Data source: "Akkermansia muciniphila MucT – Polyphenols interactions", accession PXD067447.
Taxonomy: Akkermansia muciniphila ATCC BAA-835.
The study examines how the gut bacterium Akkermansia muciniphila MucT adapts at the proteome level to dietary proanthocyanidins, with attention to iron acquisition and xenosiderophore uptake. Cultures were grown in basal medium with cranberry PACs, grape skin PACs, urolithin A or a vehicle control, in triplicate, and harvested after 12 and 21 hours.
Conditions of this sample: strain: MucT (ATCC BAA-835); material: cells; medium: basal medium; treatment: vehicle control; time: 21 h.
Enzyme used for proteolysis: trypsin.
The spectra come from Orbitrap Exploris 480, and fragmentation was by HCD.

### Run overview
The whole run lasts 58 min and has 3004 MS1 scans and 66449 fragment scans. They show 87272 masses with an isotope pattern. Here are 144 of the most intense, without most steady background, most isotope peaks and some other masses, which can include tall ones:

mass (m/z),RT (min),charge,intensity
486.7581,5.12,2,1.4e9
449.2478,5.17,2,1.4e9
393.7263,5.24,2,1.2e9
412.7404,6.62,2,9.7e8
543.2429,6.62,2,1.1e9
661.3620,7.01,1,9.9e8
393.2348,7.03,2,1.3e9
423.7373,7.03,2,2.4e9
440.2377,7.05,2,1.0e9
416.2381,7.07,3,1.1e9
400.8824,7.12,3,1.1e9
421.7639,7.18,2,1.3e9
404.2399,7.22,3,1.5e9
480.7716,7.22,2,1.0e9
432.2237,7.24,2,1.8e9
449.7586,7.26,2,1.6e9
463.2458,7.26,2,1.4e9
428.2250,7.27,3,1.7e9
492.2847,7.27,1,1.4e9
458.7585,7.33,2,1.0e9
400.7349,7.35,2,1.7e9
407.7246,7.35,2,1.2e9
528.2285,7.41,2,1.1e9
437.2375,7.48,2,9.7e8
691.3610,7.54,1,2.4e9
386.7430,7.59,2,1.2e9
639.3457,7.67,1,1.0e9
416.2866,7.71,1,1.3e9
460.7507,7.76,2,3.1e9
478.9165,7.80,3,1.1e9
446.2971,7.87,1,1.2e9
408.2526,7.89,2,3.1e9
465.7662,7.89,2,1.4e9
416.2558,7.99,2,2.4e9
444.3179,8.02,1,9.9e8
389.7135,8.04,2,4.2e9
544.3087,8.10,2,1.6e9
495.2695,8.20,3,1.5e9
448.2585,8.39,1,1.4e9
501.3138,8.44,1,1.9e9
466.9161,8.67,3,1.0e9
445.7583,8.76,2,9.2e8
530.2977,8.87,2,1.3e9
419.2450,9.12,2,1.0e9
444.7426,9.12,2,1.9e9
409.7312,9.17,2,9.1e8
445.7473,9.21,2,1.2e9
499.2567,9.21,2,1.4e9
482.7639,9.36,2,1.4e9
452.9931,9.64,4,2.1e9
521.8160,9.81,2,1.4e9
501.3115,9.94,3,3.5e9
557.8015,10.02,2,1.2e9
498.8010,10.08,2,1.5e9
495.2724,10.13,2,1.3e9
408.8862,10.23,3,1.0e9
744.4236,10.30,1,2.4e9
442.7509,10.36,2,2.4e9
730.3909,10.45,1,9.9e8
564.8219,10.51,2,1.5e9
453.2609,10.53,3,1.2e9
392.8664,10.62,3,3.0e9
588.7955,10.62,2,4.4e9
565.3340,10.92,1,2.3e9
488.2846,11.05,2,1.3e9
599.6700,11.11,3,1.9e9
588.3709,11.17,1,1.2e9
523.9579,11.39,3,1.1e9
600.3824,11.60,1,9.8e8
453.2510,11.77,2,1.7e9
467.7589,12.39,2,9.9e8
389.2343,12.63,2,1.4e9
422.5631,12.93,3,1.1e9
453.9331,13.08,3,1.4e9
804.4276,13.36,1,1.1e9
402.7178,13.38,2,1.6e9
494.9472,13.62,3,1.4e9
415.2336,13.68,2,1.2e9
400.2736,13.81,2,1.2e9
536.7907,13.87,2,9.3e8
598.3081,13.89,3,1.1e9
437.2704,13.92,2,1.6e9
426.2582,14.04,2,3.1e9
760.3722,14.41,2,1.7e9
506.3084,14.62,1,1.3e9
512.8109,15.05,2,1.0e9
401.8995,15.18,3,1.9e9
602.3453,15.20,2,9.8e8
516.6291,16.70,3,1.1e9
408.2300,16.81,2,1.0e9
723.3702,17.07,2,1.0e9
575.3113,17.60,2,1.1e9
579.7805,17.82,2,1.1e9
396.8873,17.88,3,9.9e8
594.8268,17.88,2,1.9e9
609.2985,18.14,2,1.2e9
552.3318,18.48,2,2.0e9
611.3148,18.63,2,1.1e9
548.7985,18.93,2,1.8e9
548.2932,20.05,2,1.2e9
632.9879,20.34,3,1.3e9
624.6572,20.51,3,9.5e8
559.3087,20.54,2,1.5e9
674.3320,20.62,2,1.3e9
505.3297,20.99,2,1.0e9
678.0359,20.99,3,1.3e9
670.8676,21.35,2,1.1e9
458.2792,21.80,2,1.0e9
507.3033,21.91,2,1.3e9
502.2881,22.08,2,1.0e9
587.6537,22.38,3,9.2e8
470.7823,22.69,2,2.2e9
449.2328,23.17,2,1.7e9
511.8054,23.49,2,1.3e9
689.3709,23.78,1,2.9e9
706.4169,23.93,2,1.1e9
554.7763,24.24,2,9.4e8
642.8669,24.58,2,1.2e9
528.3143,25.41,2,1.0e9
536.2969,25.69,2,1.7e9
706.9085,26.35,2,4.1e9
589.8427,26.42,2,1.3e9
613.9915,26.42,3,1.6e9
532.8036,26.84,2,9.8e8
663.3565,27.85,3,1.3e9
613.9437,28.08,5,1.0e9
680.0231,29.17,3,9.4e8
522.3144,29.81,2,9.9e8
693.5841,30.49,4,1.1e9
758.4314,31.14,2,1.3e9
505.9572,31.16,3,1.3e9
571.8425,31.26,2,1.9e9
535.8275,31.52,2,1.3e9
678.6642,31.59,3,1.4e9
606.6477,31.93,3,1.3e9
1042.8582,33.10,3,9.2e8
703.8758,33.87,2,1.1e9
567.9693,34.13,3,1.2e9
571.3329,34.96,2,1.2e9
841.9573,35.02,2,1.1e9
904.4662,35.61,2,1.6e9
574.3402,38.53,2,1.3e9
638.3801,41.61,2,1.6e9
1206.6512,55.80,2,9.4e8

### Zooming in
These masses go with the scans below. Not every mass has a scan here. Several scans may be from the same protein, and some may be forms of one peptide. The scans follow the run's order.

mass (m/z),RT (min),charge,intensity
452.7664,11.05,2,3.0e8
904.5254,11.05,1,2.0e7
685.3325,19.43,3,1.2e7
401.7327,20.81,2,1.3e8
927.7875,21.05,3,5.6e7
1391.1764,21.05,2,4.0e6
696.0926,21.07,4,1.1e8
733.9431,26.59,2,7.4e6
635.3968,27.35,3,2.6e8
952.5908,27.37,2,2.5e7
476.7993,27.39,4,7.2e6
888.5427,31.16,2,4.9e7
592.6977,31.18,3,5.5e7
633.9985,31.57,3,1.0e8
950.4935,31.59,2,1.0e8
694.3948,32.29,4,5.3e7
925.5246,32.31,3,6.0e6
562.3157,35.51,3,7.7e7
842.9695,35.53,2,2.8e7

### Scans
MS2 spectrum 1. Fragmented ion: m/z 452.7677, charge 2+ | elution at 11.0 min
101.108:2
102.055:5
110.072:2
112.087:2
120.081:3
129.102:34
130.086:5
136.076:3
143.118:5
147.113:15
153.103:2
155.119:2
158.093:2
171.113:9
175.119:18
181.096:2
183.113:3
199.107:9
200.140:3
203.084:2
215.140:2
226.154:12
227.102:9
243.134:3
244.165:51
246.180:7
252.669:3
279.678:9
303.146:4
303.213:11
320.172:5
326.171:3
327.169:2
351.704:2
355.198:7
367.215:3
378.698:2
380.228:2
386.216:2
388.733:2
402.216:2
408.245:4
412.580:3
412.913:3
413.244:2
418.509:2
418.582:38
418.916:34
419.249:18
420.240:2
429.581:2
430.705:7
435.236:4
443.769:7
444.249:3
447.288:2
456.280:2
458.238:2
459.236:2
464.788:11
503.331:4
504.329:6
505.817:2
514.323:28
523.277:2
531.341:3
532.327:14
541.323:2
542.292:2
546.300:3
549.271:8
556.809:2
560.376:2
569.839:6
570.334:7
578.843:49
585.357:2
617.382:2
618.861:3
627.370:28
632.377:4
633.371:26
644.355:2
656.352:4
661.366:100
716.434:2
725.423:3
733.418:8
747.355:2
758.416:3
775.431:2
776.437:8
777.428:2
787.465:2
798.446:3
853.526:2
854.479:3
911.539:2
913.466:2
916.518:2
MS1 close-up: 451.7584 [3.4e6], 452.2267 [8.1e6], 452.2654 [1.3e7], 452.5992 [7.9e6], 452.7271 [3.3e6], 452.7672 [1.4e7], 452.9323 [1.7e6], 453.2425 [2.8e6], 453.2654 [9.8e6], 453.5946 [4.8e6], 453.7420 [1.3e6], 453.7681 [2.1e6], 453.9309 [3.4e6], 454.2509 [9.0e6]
Proposed peptide: YRVIEPK [secure]
Peak assignments:
| m/z | ion |
|---|---|
| 101.108 | imm. K |
| 102.055 | imm. E |
| 112.087 | imm. R-NH3 |
| 129.102 | y(1)-H2O |
| 130.086 | y(1)-NH3 |
| 136.076 | imm. Y |
| 147.113 | y(1) |
| 226.154 | y(2)-H2O |
| 244.165 | y(2) |
| 303.146 | b(2)-NH3 |
| 320.172 | b(2) |
| 355.198 | y(3)-H2O |
| 402.216 | b(3)-NH3 |
| 444.249 | precursor-NH3^2+ |
| 504.329 | a(4) |
| 532.327 | b(4) |
| 585.357 | y(5) |
| 633.371 | a(5) |
| 661.366 | b(5) |
| 758.416 | b(6) |

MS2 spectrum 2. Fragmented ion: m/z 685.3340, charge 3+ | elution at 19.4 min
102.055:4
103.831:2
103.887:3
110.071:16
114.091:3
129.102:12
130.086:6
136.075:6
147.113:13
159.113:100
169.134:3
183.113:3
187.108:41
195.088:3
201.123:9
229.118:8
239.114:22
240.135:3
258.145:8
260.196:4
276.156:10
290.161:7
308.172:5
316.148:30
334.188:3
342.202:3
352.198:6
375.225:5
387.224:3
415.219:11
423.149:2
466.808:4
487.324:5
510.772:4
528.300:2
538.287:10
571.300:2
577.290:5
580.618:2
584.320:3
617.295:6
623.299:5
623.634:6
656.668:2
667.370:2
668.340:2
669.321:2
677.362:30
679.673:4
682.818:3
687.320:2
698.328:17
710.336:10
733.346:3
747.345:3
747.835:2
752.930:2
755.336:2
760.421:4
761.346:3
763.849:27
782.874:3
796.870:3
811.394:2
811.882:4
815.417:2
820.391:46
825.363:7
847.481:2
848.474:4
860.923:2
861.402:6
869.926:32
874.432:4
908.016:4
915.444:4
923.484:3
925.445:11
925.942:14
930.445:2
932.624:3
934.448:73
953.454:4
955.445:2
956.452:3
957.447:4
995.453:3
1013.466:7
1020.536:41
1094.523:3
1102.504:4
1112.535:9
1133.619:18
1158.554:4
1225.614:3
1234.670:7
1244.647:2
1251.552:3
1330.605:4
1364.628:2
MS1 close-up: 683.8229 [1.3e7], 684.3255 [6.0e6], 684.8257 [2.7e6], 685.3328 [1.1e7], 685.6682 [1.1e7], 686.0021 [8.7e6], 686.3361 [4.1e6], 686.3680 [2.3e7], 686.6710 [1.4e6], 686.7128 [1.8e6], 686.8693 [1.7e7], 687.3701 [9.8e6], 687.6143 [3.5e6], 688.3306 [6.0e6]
Proposed peptide: SVEVLMGRNDKDGDYVEK [secure]
Peak assignments:
| m/z | ion |
|---|---|
| 102.055 | imm. E |
| 129.102 | y(1)-H2O |
| 130.086 | y(1)-NH3 |
| 136.075 | imm. Y |
| 147.113 | y(1) |
| 159.113 | a(2) |
| 187.108 | b(2) |
| 201.123 | int(VE-CO) |
| 229.118 | int(VE) |
| 258.145 | y(2)-H2O |
| 276.156 | y(2) |
| 316.148 | b(3) |
| 342.202 | int(EVL) |
| 375.225 | y(3) |
| 387.224 | a(4) |
| 415.219 | b(4) |
| 528.300 | b(5) |
| 538.287 | y(4) |
| 623.299 | y(16)^3+ |
| 623.634 | y(16)^3+ 13C |
| 698.328 | y(12)^2+ |
| 710.336 | y(6) |
| 755.336 | y(13)-NH3^2+ |
| 763.849 | y(13)^2+ |
| 811.882 | y(14)-NH3^2+ |
| 820.391 | y(14)^2+ |
| 825.363 | y(7) |
| 860.923 | y(15)-H2O^2+ |
| 869.926 | y(15)^2+ |
| 925.445 | y(16)-H2O^2+ |
| 925.942 | y(16)-H2O^2+ 13C |
| 934.448 | y(16)^2+ |
| 953.454 | y(8) |

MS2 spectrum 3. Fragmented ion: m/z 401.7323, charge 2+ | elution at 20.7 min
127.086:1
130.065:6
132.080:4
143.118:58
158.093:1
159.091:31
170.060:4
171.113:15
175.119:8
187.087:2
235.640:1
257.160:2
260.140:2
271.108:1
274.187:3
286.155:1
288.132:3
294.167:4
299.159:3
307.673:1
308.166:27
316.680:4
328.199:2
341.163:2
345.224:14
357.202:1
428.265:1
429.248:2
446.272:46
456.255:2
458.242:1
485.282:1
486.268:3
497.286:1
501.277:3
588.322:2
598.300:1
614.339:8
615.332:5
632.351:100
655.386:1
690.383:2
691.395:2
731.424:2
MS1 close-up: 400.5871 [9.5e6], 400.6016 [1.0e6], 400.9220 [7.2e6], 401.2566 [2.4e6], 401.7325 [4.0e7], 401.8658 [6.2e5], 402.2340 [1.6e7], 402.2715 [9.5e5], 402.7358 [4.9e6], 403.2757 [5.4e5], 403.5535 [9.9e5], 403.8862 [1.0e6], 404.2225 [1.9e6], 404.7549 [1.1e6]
Proposed peptide: AVWTAVR [secure]
Peak assignments:
| m/z | ion |
|---|---|
| 143.118 | a(2) |
| 158.093 | y(1)-NH3 |
| 159.091 | imm. W |
| 171.113 | b(2) |
| 175.119 | y(1) |
| 257.160 | y(2)-NH3 |
| 260.140 | int(WT-CO) |
| 274.187 | y(2) |
| 286.155 | int(VW) |
| 288.132 | int(WT) |
| 307.673 | y(5)-H2O^2+ |
| 308.166 | y(5)-NH3^2+ |
| 316.680 | y(5)^2+ |
| 328.199 | y(3)-NH3 |
| 345.224 | y(3) |
| 428.265 | y(4)-H2O |
| 429.248 | y(4)-NH3 |
| 446.272 | y(4) |
| 458.242 | b(4) |
| 614.339 | y(5)-H2O |
| 632.351 | y(5) |
| 731.424 | y(6) |

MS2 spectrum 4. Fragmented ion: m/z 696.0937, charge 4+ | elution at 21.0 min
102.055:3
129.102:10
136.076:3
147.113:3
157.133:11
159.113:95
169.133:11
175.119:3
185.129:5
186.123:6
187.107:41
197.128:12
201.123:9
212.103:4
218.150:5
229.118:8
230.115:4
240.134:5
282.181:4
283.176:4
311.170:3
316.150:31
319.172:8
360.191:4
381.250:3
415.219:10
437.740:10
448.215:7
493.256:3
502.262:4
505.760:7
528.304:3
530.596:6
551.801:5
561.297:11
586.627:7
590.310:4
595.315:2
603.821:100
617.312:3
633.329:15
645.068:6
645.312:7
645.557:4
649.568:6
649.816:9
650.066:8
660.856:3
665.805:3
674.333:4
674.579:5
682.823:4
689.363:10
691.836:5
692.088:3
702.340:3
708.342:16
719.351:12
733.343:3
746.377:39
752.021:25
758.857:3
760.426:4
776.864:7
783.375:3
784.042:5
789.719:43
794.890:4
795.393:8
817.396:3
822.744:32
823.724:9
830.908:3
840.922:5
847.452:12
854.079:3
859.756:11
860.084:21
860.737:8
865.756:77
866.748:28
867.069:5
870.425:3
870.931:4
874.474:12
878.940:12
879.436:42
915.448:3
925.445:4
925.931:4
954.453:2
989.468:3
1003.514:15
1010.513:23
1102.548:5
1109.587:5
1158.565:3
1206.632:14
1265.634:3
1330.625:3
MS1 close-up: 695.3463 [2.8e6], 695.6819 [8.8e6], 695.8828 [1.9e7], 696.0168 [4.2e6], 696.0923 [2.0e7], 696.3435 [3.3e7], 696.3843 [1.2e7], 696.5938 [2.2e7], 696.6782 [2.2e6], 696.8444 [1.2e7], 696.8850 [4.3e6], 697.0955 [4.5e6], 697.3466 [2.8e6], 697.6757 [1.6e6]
Relative to scan 2, the neutral mass is about 727.37 Da heavier. Recurring here: scan 2's b(2), b(3), b(4) and b(5). Shifted by that mass, divided by the ion's charge: scan 2's y(1) to 874.474 (y(8) here), y(2) to 1003.514 (y(9) here), y(4) to 1265.634 (y(11) here), y(16)^3+ to 865.756 (y(23)^3+ here).
Proposed peptide: SVEVLMGRNDKDGDYVEKGQLEGSR [secure]
Peak assignments:
| m/z | ion |
|---|---|
| 102.055 | imm. E |
| 136.076 | imm. Y |
| 159.113 | a(2) |
| 175.119 | y(1) |
| 186.123 | int(KG) |
| 187.107 | b(2) |
| 201.123 | int(VE-CO) |
| 229.118 | int(VE) |
| 316.150 | b(3) |
| 319.172 | y(3) |
| 415.219 | b(4) |
| 437.740 | y(8)^2+ |
| 448.215 | y(4) |
| 493.256 | y(9)-H2O^2+ |
| 502.262 | y(9)^2+ |
| 528.304 | b(5) |
| 551.801 | y(10)^2+ |
| 561.297 | y(5) |
| 633.329 | y(11)^2+ |
| 649.568 | y(23)^4+ |
| 649.816 | y(23)^4+ 13C |
| 650.066 | y(23)^4+ 13C2 |
| 674.333 | y(24)^4+ |
| 674.579 | y(24)^4+ 13C |
| 689.363 | y(6) |
| 691.836 | precursor-NH3^4+ |
| 692.088 | precursor-NH3^4+ 13C |
| 708.342 | y(19)^3+ |
| 719.351 | y(13)^2+ |
| 746.377 | y(7) |
| 752.021 | y(20)^3+ |
| 758.857 | b(14)^2+ |
| 776.864 | y(14)^2+ |
| 789.719 | y(21)^3+ |
| 822.744 | y(22)^3+ |
| 840.922 | y(15)^2+ |
| 865.756 | y(23)^3+ |
| 874.474 | y(8) |
| 954.453 | b(17)^2+ |
| 1003.514 | y(9) |
| 1158.565 | b(21)-H2O^2+ |
| 1265.634 | y(11) |

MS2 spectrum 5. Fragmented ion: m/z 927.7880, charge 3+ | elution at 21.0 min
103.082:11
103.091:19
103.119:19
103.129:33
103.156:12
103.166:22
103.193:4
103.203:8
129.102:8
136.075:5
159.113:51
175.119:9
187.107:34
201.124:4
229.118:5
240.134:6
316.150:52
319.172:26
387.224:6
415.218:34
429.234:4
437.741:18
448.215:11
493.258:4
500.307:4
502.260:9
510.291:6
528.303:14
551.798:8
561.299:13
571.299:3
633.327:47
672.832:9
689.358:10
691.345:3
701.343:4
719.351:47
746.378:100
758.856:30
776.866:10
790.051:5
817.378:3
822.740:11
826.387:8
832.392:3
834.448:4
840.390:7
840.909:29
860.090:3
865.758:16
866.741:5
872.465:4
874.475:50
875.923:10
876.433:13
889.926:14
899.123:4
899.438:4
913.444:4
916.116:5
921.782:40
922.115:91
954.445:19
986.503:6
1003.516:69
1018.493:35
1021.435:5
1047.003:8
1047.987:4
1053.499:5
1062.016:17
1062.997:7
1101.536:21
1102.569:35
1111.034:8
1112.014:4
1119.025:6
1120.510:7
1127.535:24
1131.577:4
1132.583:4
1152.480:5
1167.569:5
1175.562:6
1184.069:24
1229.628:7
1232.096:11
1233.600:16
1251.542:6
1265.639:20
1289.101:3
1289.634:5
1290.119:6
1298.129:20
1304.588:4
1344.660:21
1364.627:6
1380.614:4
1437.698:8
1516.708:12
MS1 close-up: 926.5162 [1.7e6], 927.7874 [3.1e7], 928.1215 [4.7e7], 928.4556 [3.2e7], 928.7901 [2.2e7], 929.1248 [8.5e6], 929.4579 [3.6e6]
Same neutral mass as scan 4, in a different charge state and at about the same time. Shared peaks include scan 4's y(10)^2+, y(11), y(11)^2+, y(13)^2+, y(14)^2+, y(15)^2+, y(22)^3+ and y(23)^3+.
Proposed peptide: SVEVLMGRNDKDGDYVEKGQLEGSR [secure]
Peak assignments:
| m/z | ion |
|---|---|
| 136.075 | imm. Y |
| 159.113 | a(2) |
| 175.119 | y(1) |
| 187.107 | b(2) |
| 201.124 | int(VE-CO) |
| 229.118 | int(VE) |
| 316.150 | b(3) |
| 319.172 | y(3) |
| 387.224 | a(4) |
| 415.218 | b(4) |
| 437.741 | y(8)^2+ |
| 448.215 | y(4) |
| 493.258 | y(9)-H2O^2+ |
| 500.307 | a(5) |
| 502.260 | y(9)^2+ |
| 510.291 | b(5)-H2O |
| 528.303 | b(5) |
| 551.798 | y(10)^2+ |
| 561.299 | y(5) |
| 633.327 | y(11)^2+ |
| 672.832 | b(12)^2+ |
| 689.358 | y(6) |
| 701.343 | b(13)^2+ |
| 719.351 | y(13)^2+ |
| 746.378 | y(7) |
| 758.856 | b(14)^2+ |
| 776.866 | y(14)^2+ |
| 822.740 | y(22)^3+ |
| 832.392 | y(15)-NH3^2+ |
| 840.390 | b(15)^2+ |
| 840.909 | y(15)^2+ |
| 865.758 | y(23)^3+ |
| 872.465 | b(8) |
| 874.475 | y(8) |
| 889.926 | b(16)^2+ |
| 921.782 | precursor-H2O^3+ |
| 922.115 | precursor-NH3^3+ |
| 954.445 | b(17)^2+ |
| 986.503 | b(9) |
| 1003.516 | y(9) |
| 1018.493 | b(18)^2+ |
| 1047.003 | b(19)^2+ |
| 1053.499 | y(19)-NH3^2+ |
| 1062.016 | y(19)^2+ |
| 1101.536 | b(10) |
| 1111.034 | b(20)^2+ |
| 1119.025 | y(20)-NH3^2+ |
| 1127.535 | y(20)^2+ |
| 1167.569 | b(21)^2+ |
| 1175.562 | y(21)-NH3^2+ |
| 1184.069 | y(21)^2+ |
| 1229.628 | b(11) |
| 1232.096 | b(22)^2+ |
| 1233.600 | y(22)^2+ |
| 1265.639 | y(11) |
| 1298.129 | y(23)^2+ |
| 1344.660 | b(12) |
| 1437.698 | y(13) |
| 1516.708 | b(14) |

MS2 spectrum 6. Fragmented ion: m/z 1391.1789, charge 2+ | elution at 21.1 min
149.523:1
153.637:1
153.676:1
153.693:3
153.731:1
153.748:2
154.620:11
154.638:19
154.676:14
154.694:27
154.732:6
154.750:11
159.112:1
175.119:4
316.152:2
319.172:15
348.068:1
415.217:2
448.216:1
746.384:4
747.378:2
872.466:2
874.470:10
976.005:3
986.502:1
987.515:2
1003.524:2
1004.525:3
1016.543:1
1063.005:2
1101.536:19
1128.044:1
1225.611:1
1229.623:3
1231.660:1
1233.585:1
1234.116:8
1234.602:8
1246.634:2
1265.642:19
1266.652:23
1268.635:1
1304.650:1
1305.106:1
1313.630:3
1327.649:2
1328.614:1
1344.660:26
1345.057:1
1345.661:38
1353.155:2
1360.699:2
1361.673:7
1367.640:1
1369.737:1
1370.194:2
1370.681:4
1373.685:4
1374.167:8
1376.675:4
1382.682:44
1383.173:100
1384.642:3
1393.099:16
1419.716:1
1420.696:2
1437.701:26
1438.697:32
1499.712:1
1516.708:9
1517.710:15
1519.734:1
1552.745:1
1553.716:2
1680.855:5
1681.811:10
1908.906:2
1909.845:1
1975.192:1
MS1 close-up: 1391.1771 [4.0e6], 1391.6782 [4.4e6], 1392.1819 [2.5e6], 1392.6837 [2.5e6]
The same neutral mass as scan 5, in a different charge state and at about the same time. The peaks in common include that scan's y(3), y(4), y(7), y(8), y(9), y(11), y(13) and y(22)^2+.
Proposed peptide: SVEVLMGRNDKDGDYVEKGQLEGSR [secure]
Peak assignments:
| m/z | ion |
|---|---|
| 159.112 | a(2) |
| 175.119 | y(1) |
| 316.152 | b(3) |
| 319.172 | y(3) |
| 415.217 | b(4) |
| 448.216 | y(4) |
| 746.384 | y(7) |
| 872.466 | b(8) |
| 874.470 | y(8) |
| 986.502 | b(9) |
| 1003.524 | y(9) |
| 1101.536 | b(10) |
| 1229.623 | b(11) |
| 1233.585 | y(22)^2+ |
| 1265.642 | y(11) |
| 1266.652 | y(11) 13C |
| 1327.649 | b(12)-NH3 |
| 1344.660 | b(12) |
| 1345.661 | b(12) 13C |
| 1382.682 | precursor-NH3^2+ |
| 1383.173 | precursor-NH3^2+ 13C |
| 1384.642 | b(13)-NH3 |
| 1420.696 | y(13)-NH3 |
| 1437.701 | y(13) |
| 1438.697 | y(13) 13C |
| 1516.708 | b(14) |
| 1517.710 | b(14) 13C |
| 1552.745 | y(14) |

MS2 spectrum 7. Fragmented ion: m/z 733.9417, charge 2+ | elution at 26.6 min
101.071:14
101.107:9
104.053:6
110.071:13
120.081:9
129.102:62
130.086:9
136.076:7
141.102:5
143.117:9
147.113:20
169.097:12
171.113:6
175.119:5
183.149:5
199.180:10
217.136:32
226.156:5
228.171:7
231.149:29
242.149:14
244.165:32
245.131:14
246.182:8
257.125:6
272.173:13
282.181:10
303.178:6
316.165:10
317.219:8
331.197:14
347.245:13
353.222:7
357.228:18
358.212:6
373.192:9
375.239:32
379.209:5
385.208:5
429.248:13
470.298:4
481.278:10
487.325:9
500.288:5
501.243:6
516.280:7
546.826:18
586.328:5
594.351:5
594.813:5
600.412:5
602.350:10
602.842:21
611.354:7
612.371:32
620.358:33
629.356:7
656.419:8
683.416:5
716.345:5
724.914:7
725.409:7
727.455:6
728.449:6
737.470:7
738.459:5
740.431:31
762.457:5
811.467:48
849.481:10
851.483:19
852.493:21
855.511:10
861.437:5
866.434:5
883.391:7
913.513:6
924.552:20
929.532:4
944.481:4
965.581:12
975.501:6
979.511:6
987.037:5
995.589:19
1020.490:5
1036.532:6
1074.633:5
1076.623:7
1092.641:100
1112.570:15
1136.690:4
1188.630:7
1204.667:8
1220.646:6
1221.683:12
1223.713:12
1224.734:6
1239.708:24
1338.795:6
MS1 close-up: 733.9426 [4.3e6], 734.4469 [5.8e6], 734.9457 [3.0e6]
Proposed peptide: KVFPAIAGAPALSPK [secure]
Peak assignments:
| m/z | ion |
|---|---|
| 101.107 | a(1) |
| 120.081 | imm. F |
| 129.102 | y(1)-H2O |
| 130.086 | y(1)-NH3 |
| 141.102 | int(PA-CO) |
| 147.113 | y(1) |
| 169.097 | int(PA) |
| 226.156 | y(2)-H2O |
| 228.171 | b(2) |
| 242.149 | int(IAG) |
| 244.165 | y(2) |
| 245.131 | int(FP) |
| 282.181 | int(PAI) |
| 316.165 | int(FPA) |
| 331.197 | y(3) |
| 347.245 | a(3) |
| 357.228 | b(3)-H2O |
| 358.212 | b(3)-NH3 |
| 375.239 | b(3) |
| 429.248 | int(FPAI) |
| 481.278 | int(PAIAGA) |
| 546.826 | y(12)^2+ |
| 611.354 | y(13)-H2O^2+ |
| 612.371 | y(6) |
| 620.358 | y(13)^2+ |
| 656.419 | b(6) |
| 683.416 | y(7) |
| 727.455 | b(7) |
| 740.431 | y(8) |
| 811.467 | y(9) |
| 855.511 | b(9) |
| 924.552 | y(10) |
| 995.589 | y(11) |
| 1074.633 | y(12)-H2O |
| 1092.641 | y(12) |
| 1136.690 | b(12) |
| 1223.713 | b(13) |
| 1239.708 | y(13) |
| 1338.795 | y(14) |

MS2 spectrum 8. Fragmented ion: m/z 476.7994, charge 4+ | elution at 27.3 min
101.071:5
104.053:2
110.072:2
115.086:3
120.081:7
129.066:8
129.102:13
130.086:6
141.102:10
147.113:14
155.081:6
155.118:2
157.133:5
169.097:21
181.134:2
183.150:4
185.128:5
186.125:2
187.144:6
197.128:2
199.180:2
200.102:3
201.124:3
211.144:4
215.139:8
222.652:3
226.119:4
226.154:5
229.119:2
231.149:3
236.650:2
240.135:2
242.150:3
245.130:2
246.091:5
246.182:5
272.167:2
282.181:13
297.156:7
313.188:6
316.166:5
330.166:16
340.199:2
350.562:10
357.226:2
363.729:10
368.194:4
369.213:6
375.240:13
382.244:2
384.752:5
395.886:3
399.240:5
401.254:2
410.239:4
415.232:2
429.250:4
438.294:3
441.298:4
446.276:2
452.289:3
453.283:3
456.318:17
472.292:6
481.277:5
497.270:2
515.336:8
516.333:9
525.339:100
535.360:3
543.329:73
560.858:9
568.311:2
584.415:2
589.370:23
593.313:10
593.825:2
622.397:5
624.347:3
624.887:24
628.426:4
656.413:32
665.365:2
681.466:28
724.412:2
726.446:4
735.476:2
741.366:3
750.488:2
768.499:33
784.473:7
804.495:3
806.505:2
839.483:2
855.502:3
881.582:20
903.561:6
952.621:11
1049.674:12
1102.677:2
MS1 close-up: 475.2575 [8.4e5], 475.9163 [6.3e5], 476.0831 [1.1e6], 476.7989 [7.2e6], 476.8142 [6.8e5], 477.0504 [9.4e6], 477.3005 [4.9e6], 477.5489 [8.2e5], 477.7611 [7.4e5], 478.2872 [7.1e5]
Against scan 7, this peptide measures about 437.30 Da heavier. Recurring here: scan 7's b(3), b(6), b(9) and y(1). Moved by the same mass: that scan's y(2) to 681.466 (y(6) here), y(3) to 768.499 (y(7) here), y(6) to 1049.674 (y(10) here).
Proposed peptide: KVFPAIAGAPALSPKPLVK [secure]
Peak assignments:
| m/z | ion |
|---|---|
| 101.071 | int(AG-CO) |
| 120.081 | imm. F |
| 129.066 | int(AG) |
| 129.102 | y(1)-H2O |
| 130.086 | y(1)-NH3 |
| 141.102 | int(PA-CO) |
| 147.113 | y(1) |
| 157.133 | int(AI-CO) |
| 169.097 | int(PA) |
| 185.128 | int(AI) |
| 200.102 | int(AGA) |
| 201.124 | int(LS) |
| 211.144 | b(2)-NH3 |
| 226.119 | int(GAP) |
| 226.154 | int(PK) |
| 236.650 | b(4)^2+ |
| 240.135 | int(APA) |
| 242.150 | int(IAG) |
| 245.130 | int(FP) |
| 246.182 | y(2) |
| 272.167 | b(5)^2+ |
| 282.181 | int(PAI) |
| 297.156 | int(AGAP) |
| 313.188 | int(SPK) |
| 316.166 | int(FPA) |
| 350.562 | y(10)^3+ |
| 357.226 | b(3)-H2O |
| 369.213 | int(PALS) |
| 375.240 | b(3) |
| 384.752 | y(7)^2+ |
| 410.239 | int(SPKP) |
| 415.232 | int(VFPA) |
| 429.250 | int(FPAI) |
| 441.298 | y(8)^2+ |
| 456.318 | y(4) |
| 472.292 | b(4) |
| 481.277 | int(PAIAGA) |
| 515.336 | a(5) |
| 516.333 | y(10)-H2O^2+ |
| 525.339 | y(10)^2+ |
| 535.360 | int(PKPLV) |
| 543.329 | b(5) |
| 560.858 | y(11)^2+ |
| 584.415 | y(5) |
| 589.370 | y(12)^2+ |
| 624.887 | y(13)^2+ |
| 656.413 | b(6) |
| 681.466 | y(6) |
| 750.488 | y(7)-H2O |
| 768.499 | y(7) |
| 784.473 | b(8) |
| 855.502 | b(9) |
| 881.582 | y(8) |
| 952.621 | y(9) |
| 1049.674 | y(10) |

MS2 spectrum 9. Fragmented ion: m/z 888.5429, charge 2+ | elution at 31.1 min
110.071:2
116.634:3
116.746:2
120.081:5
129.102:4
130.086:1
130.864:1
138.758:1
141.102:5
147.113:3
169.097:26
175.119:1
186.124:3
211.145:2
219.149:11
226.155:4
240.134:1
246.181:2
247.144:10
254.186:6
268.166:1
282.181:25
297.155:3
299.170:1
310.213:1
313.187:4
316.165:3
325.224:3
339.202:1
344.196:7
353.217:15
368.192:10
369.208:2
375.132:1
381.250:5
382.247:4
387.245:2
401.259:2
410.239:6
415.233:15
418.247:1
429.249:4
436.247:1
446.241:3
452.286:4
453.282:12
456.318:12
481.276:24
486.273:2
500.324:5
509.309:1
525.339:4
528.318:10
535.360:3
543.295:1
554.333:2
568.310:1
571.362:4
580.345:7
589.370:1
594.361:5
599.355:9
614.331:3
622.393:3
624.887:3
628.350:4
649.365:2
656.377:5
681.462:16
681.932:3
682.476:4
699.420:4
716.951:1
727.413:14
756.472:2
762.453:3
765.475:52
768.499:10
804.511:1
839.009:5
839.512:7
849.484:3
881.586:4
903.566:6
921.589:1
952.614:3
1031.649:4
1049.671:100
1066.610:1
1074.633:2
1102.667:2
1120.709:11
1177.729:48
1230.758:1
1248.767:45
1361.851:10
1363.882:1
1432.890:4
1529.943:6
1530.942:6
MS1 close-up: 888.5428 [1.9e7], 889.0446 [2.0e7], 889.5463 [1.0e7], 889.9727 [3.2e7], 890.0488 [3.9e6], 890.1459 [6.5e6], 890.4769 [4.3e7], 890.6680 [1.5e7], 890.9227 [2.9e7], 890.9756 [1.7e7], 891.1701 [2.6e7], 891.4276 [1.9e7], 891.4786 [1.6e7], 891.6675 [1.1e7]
Compared with scan 8, the neutral mass is about 128.10 Da lighter. Shared peaks include that scan's y(6), y(7), y(8), y(9), y(10), y(10)^2+, y(12)^2+ and y(13)^2+. Moved by the same mass: scan 8's b(3) to 247.144 (b(2) here), b(4) to 344.196 (b(3) here), b(5) to 415.233 (b(4) here), b(6) to 528.318 (b(5) here), b(8) to 656.377 (b(7) here).
Proposed peptide: VFPAIAGAPALSPKPLVK [secure]
Peak assignments:
| m/z | ion |
|---|---|
| 120.081 | imm. F |
| 129.102 | y(1)-H2O |
| 130.086 | y(1)-NH3 |
| 141.102 | int(PA-CO) |
| 147.113 | y(1) |
| 169.097 | int(PA) |
| 211.145 | int(PL) |
| 219.149 | a(2) |
| 226.155 | int(PK) |
| 240.134 | int(APA) |
| 246.181 | y(2) |
| 247.144 | b(2) |
| 282.181 | int(PAI) |
| 297.155 | int(AGAP) |
| 310.213 | int(PLV) |
| 313.187 | int(SPK) |
| 316.165 | int(FPA) |
| 344.196 | b(3) |
| 353.217 | int(PAIA) |
| 410.239 | int(SPKP) |
| 415.233 | b(4) |
| 429.249 | int(FPAI) |
| 456.318 | y(4) |
| 481.276 | int(PAIAGA) |
| 500.324 | a(5) |
| 525.339 | y(10)^2+ |
| 528.318 | b(5) |
| 535.360 | int(PKPLV) |
| 571.362 | a(6) |
| 589.370 | y(12)^2+ |
| 594.361 | int(PALSPK) |
| 599.355 | b(6) |
| 624.887 | y(13)^2+ |
| 656.377 | b(7) |
| 681.462 | y(6) |
| 699.420 | a(8) |
| 716.951 | y(15)^2+ |
| 727.413 | b(8) |
| 756.472 | y(16)-H2O^2+ |
| 765.475 | y(16)^2+ |
| 768.499 | y(7) |
| 839.009 | y(17)^2+ |
| 839.512 | y(17)^2+ 13C |
| 881.586 | y(8) |
| 952.614 | y(9) |
| 1049.671 | y(10) |
| 1120.709 | y(11) |
| 1177.729 | y(12) |
| 1230.758 | y(13)-H2O |
| 1248.767 | y(13) |
| 1361.851 | y(14) |
| 1432.890 | y(15) |
| 1529.943 | y(16) |
| 1530.942 | y(16) 13C |

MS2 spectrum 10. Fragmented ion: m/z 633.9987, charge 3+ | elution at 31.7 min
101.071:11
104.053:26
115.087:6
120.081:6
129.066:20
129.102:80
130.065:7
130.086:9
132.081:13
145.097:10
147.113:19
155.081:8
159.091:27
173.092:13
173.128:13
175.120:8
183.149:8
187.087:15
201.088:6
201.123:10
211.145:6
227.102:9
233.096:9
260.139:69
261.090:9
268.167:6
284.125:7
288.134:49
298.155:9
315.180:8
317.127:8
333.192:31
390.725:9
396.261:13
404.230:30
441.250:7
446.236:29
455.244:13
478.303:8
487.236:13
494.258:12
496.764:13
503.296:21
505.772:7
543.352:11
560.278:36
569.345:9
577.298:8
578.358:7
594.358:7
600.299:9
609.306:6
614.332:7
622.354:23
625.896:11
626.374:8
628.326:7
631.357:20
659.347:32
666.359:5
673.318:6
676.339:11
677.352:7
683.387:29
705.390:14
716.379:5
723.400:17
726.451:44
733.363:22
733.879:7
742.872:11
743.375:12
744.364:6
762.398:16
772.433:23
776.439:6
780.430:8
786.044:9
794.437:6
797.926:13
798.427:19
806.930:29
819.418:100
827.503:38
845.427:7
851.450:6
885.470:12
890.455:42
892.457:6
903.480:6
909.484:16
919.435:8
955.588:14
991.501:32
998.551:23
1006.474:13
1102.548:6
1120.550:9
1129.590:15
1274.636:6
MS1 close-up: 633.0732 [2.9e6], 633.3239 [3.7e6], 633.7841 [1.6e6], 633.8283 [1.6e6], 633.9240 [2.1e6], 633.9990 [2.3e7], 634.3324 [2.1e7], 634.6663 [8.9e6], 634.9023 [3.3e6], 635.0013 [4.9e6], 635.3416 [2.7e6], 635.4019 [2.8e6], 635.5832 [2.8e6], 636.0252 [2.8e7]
Proposed peptide: TWKPLGPETAGMQVAWK [secure]
Peak assignments:
| m/z | ion |
|---|---|
| 101.071 | imm. Q |
| 104.053 | imm. M |
| 129.066 | int(AG) |
| 129.102 | y(1)-H2O |
| 130.086 | y(1)-NH3 |
| 145.097 | int(TA-CO) |
| 147.113 | y(1) |
| 155.081 | int(GP) |
| 159.091 | imm. W |
| 173.092 | int(TA) |
| 183.149 | int(PL-CO) |
| 211.145 | int(PL) |
| 227.102 | int(PE) |
| 260.139 | a(2) |
| 268.167 | int(PLG) |
| 284.125 | int(GPE) |
| 288.134 | b(2) |
| 315.180 | y(2)-H2O |
| 317.127 | int(GMQ) |
| 333.192 | y(2) |
| 390.725 | b(7)^2+ |
| 396.261 | int(KPLG) |
| 404.230 | y(3) |
| 446.236 | b(8)-H2O^2+ |
| 455.244 | b(8)^2+ |
| 494.258 | int(PLGPE) |
| 496.764 | b(9)-H2O^2+ |
| 503.296 | y(4) |
| 505.772 | b(9)^2+ |
| 600.299 | y(11)-H2O^2+ |
| 609.306 | y(11)^2+ |
| 614.332 | y(5)-NH3 |
| 626.374 | b(5) |
| 628.326 | precursor-NH3^3+ |
| 631.357 | y(5) |
| 666.359 | b(6)-NH3 |
| 683.387 | b(6) |
| 733.879 | y(14)-H2O^2+ |
| 762.398 | y(6) |
| 797.926 | y(15)-H2O^2+ |
| 798.427 | y(15)-H2O^2+ 13C |
| 806.930 | y(15)^2+ |
| 819.418 | y(7) |
| 890.455 | y(8) |
| 892.457 | b(8)-NH3 |
| 909.484 | b(8) |
| 991.501 | y(9) |
| 1102.548 | y(10)-H2O |
| 1120.550 | y(10) |

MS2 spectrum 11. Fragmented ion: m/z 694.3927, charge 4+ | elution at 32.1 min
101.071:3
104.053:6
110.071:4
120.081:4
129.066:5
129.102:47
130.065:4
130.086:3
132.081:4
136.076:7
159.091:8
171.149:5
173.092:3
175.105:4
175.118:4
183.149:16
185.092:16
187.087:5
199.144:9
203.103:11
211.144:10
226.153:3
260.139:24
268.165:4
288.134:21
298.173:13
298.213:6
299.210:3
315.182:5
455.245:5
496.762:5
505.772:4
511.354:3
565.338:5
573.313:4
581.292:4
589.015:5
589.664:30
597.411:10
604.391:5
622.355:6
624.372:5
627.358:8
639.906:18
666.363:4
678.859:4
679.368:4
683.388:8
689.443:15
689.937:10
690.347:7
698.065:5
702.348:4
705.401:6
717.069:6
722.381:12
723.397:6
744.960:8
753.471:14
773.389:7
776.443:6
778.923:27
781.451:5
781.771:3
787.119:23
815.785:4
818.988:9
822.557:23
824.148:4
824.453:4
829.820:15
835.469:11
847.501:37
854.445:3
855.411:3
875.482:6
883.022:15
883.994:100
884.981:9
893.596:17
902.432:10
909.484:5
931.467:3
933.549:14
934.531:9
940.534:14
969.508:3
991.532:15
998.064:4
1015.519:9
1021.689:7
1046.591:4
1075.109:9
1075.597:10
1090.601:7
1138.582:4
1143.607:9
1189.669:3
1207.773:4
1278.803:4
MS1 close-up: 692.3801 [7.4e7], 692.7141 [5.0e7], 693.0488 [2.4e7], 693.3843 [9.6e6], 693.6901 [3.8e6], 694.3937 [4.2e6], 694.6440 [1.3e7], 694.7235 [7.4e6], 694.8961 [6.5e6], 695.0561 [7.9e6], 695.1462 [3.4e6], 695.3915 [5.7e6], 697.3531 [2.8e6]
Against scan 10, the neutral mass is about 874.57 Da heavier. The peaks in common include scan 10's b(2), b(6), b(8), b(8)^2+ and b(9)^2+. Moved by the same mass, divided by the ion's charge: that scan's y(1) to 1021.689 (y(9) here), y(2) to 1207.773 (y(10) here), y(3) to 1278.803 (y(11) here), y(11)^2+ to 1046.591 (y(19)^2+ here).
Proposed peptide: TWKPLGPETAGMQVAWKAPKPVLLR [secure]
Peak assignments:
| m/z | ion |
|---|---|
| 101.071 | imm. Q |
| 104.053 | imm. M |
| 159.091 | imm. W |
| 175.118 | y(1) |
| 260.139 | a(2) |
| 268.165 | int(PLG) |
| 288.134 | b(2) |
| 299.210 | y(5)^2+ |
| 455.245 | b(8)^2+ |
| 496.762 | b(9)-H2O^2+ |
| 505.772 | b(9)^2+ |
| 511.354 | y(9)^2+ |
| 565.338 | y(15)^3+ |
| 589.015 | y(16)^3+ |
| 597.411 | y(5) |
| 604.391 | y(10)^2+ |
| 639.906 | y(11)^2+ |
| 666.363 | b(6)-NH3 |
| 683.388 | b(6) |
| 689.443 | y(12)^2+ |
| 690.347 | b(13)-H2O^2+ |
| 698.065 | y(19)^3+ |
| 717.069 | y(20)^3+ |
| 744.960 | y(13)-NH3^2+ |
| 753.471 | y(13)^2+ |
| 787.119 | y(22)^3+ |
| 818.988 | y(14)^2+ |
| 822.557 | y(7) |
| 829.820 | y(23)^3+ |
| 847.501 | y(15)^2+ |
| 883.022 | y(16)^2+ |
| 893.596 | y(8) |
| 909.484 | b(8) |
| 933.549 | y(17)^2+ |
| 998.064 | y(18)^2+ |
| 1021.689 | y(9) |
| 1046.591 | y(19)^2+ |
| 1075.109 | y(20)^2+ |
| 1138.582 | b(11) |
| 1207.773 | y(10) |
| 1278.803 | y(11) |
Likely also present: TTLPILSNVKIEAENGQVR, charge 3, m/z 694.72; its peaks: b(2) 203.103, y(5) 573.313, y(7) 773.389, y(8) 902.432, y(9) 1015.519, y(10) 1143.607

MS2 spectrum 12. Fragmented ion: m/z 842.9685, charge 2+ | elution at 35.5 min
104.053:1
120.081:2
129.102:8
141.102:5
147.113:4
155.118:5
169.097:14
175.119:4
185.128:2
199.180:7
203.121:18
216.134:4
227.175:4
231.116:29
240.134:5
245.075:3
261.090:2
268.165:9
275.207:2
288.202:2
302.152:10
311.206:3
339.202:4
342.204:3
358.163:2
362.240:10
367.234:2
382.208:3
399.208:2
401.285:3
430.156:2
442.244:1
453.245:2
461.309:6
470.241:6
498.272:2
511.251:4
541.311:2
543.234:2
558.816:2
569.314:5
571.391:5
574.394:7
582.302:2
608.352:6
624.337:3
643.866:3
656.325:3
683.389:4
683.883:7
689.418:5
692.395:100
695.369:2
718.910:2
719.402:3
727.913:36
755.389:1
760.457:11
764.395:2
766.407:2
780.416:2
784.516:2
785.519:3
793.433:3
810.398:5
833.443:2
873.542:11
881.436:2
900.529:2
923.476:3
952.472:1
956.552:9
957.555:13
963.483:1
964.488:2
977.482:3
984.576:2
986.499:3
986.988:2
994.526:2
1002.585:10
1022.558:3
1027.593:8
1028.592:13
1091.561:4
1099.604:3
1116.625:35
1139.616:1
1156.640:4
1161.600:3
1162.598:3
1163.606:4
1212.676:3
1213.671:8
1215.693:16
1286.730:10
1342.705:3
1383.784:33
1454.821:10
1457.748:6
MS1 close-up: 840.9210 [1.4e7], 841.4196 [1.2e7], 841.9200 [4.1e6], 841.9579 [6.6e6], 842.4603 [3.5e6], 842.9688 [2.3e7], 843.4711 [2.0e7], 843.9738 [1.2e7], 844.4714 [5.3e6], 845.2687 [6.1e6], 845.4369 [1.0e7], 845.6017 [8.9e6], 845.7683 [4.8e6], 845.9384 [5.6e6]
Proposed peptide: VMAPAVNELADIVSKK [secure]
Peak assignments:
| m/z | ion |
|---|---|
| 104.053 | imm. M |
| 129.102 | y(1)-H2O |
| 141.102 | int(AP-CO) |
| 147.113 | y(1) |
| 169.097 | int(AP) |
| 185.128 | int(LA) |
| 203.121 | a(2) |
| 216.134 | int(SK) |
| 231.116 | b(2) |
| 240.134 | int(APA) |
| 268.165 | int(PAV) |
| 275.207 | y(2) |
| 302.152 | b(3) |
| 339.202 | int(APAV) |
| 362.240 | y(3) |
| 382.208 | int(PAVN) |
| 399.208 | b(4) |
| 461.309 | y(4) |
| 470.241 | b(5) |
| 511.251 | int(PAVNE) |
| 558.816 | y(10)^2+ |
| 569.314 | b(6) |
| 574.394 | y(5) |
| 608.352 | y(11)^2+ |
| 624.337 | int(PAVNEL) |
| 643.866 | y(12)^2+ |
| 683.389 | y(13)-H2O^2+ |
| 683.883 | y(13)-NH3^2+ |
| 689.418 | y(6) |
| 692.395 | y(13)^2+ |
| 718.910 | y(14)-H2O^2+ |
| 719.402 | y(14)-NH3^2+ |
| 727.913 | y(14)^2+ |
| 760.457 | y(7) |
| 793.433 | y(15)^2+ |
| 873.542 | y(8) |
| 984.576 | y(9)-H2O |
| 1002.585 | y(9) |
| 1099.604 | y(10)-NH3 |
| 1116.625 | y(10) |
| 1215.693 | y(11) |
| 1286.730 | y(12) |
| 1383.784 | y(13) |
| 1454.821 | y(14) |
Likely also present: LLDEGQAGDNVGLLLR, charge 2, m/z 841.96; its peaks: y(1) 175.119, b(2) 227.175, y(2) 288.202, b(3) 342.204, y(3) 401.285, y(5) 571.391, b(6) 656.325, y(9) 956.552, y(10) 1027.593, y(12) 1212.676

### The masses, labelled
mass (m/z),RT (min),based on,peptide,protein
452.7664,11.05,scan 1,YRVIEPK,Hyalurononglucosaminidase (B2ULA9)
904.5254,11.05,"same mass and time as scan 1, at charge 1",YRVIEPK,Hyalurononglucosaminidase (B2ULA9)
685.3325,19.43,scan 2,SVEVLMGRNDKDGDYVEK,Hyalurononglucosaminidase (B2ULA9)
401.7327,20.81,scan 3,AVWTAVR,Hyalurononglucosaminidase (B2ULA9)
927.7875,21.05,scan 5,SVEVLMGRNDKDGDYVEKGQLEGSR,Hyalurononglucosaminidase (B2ULA9)
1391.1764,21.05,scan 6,SVEVLMGRNDKDGDYVEKGQLEGSR,Hyalurononglucosaminidase (B2ULA9)
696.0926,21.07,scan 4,SVEVLMGRNDKDGDYVEKGQLEGSR,Hyalurononglucosaminidase (B2ULA9)
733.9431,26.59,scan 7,KVFPAIAGAPALSPK,Hyalurononglucosaminidase (B2ULA9)
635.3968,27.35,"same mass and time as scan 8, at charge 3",KVFPAIAGAPALSPKPLVK,Hyalurononglucosaminidase (B2ULA9)
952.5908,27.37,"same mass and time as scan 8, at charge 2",KVFPAIAGAPALSPKPLVK,Hyalurononglucosaminidase (B2ULA9)
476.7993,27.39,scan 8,KVFPAIAGAPALSPKPLVK,Hyalurononglucosaminidase (B2ULA9)
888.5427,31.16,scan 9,VFPAIAGAPALSPKPLVK,Hyalurononglucosaminidase (B2ULA9)
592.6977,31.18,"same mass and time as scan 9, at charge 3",VFPAIAGAPALSPKPLVK,Hyalurononglucosaminidase (B2ULA9)
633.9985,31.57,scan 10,TWKPLGPETAGMQVAWK,Hyalurononglucosaminidase (B2ULA9)
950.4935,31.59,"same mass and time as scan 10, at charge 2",TWKPLGPETAGMQVAWK,Hyalurononglucosaminidase (B2ULA9)
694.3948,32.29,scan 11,TWKPLGPETAGMQVAWKAPKPVLLR,Hyalurononglucosaminidase (B2ULA9)
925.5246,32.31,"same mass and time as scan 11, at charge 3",TWKPLGPETAGMQVAWKAPKPVLLR,Hyalurononglucosaminidase (B2ULA9)
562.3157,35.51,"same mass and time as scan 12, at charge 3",VMAPAVNELADIVSKK,Hyalurononglucosaminidase (B2ULA9)
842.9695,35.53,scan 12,VMAPAVNELADIVSKK,Hyalurononglucosaminidase (B2ULA9)

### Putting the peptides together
- Scans 1, 2, 3, 4, 5, 6, 7, 8, 9, 10, 11 and 12: 10 peptides of Hyalurononglucosaminidase (Amuc_0052, B2ULA9). These scans cover residues 562-595, 638-662, 666-690, 694-700 and 707-713 of its 953 residues.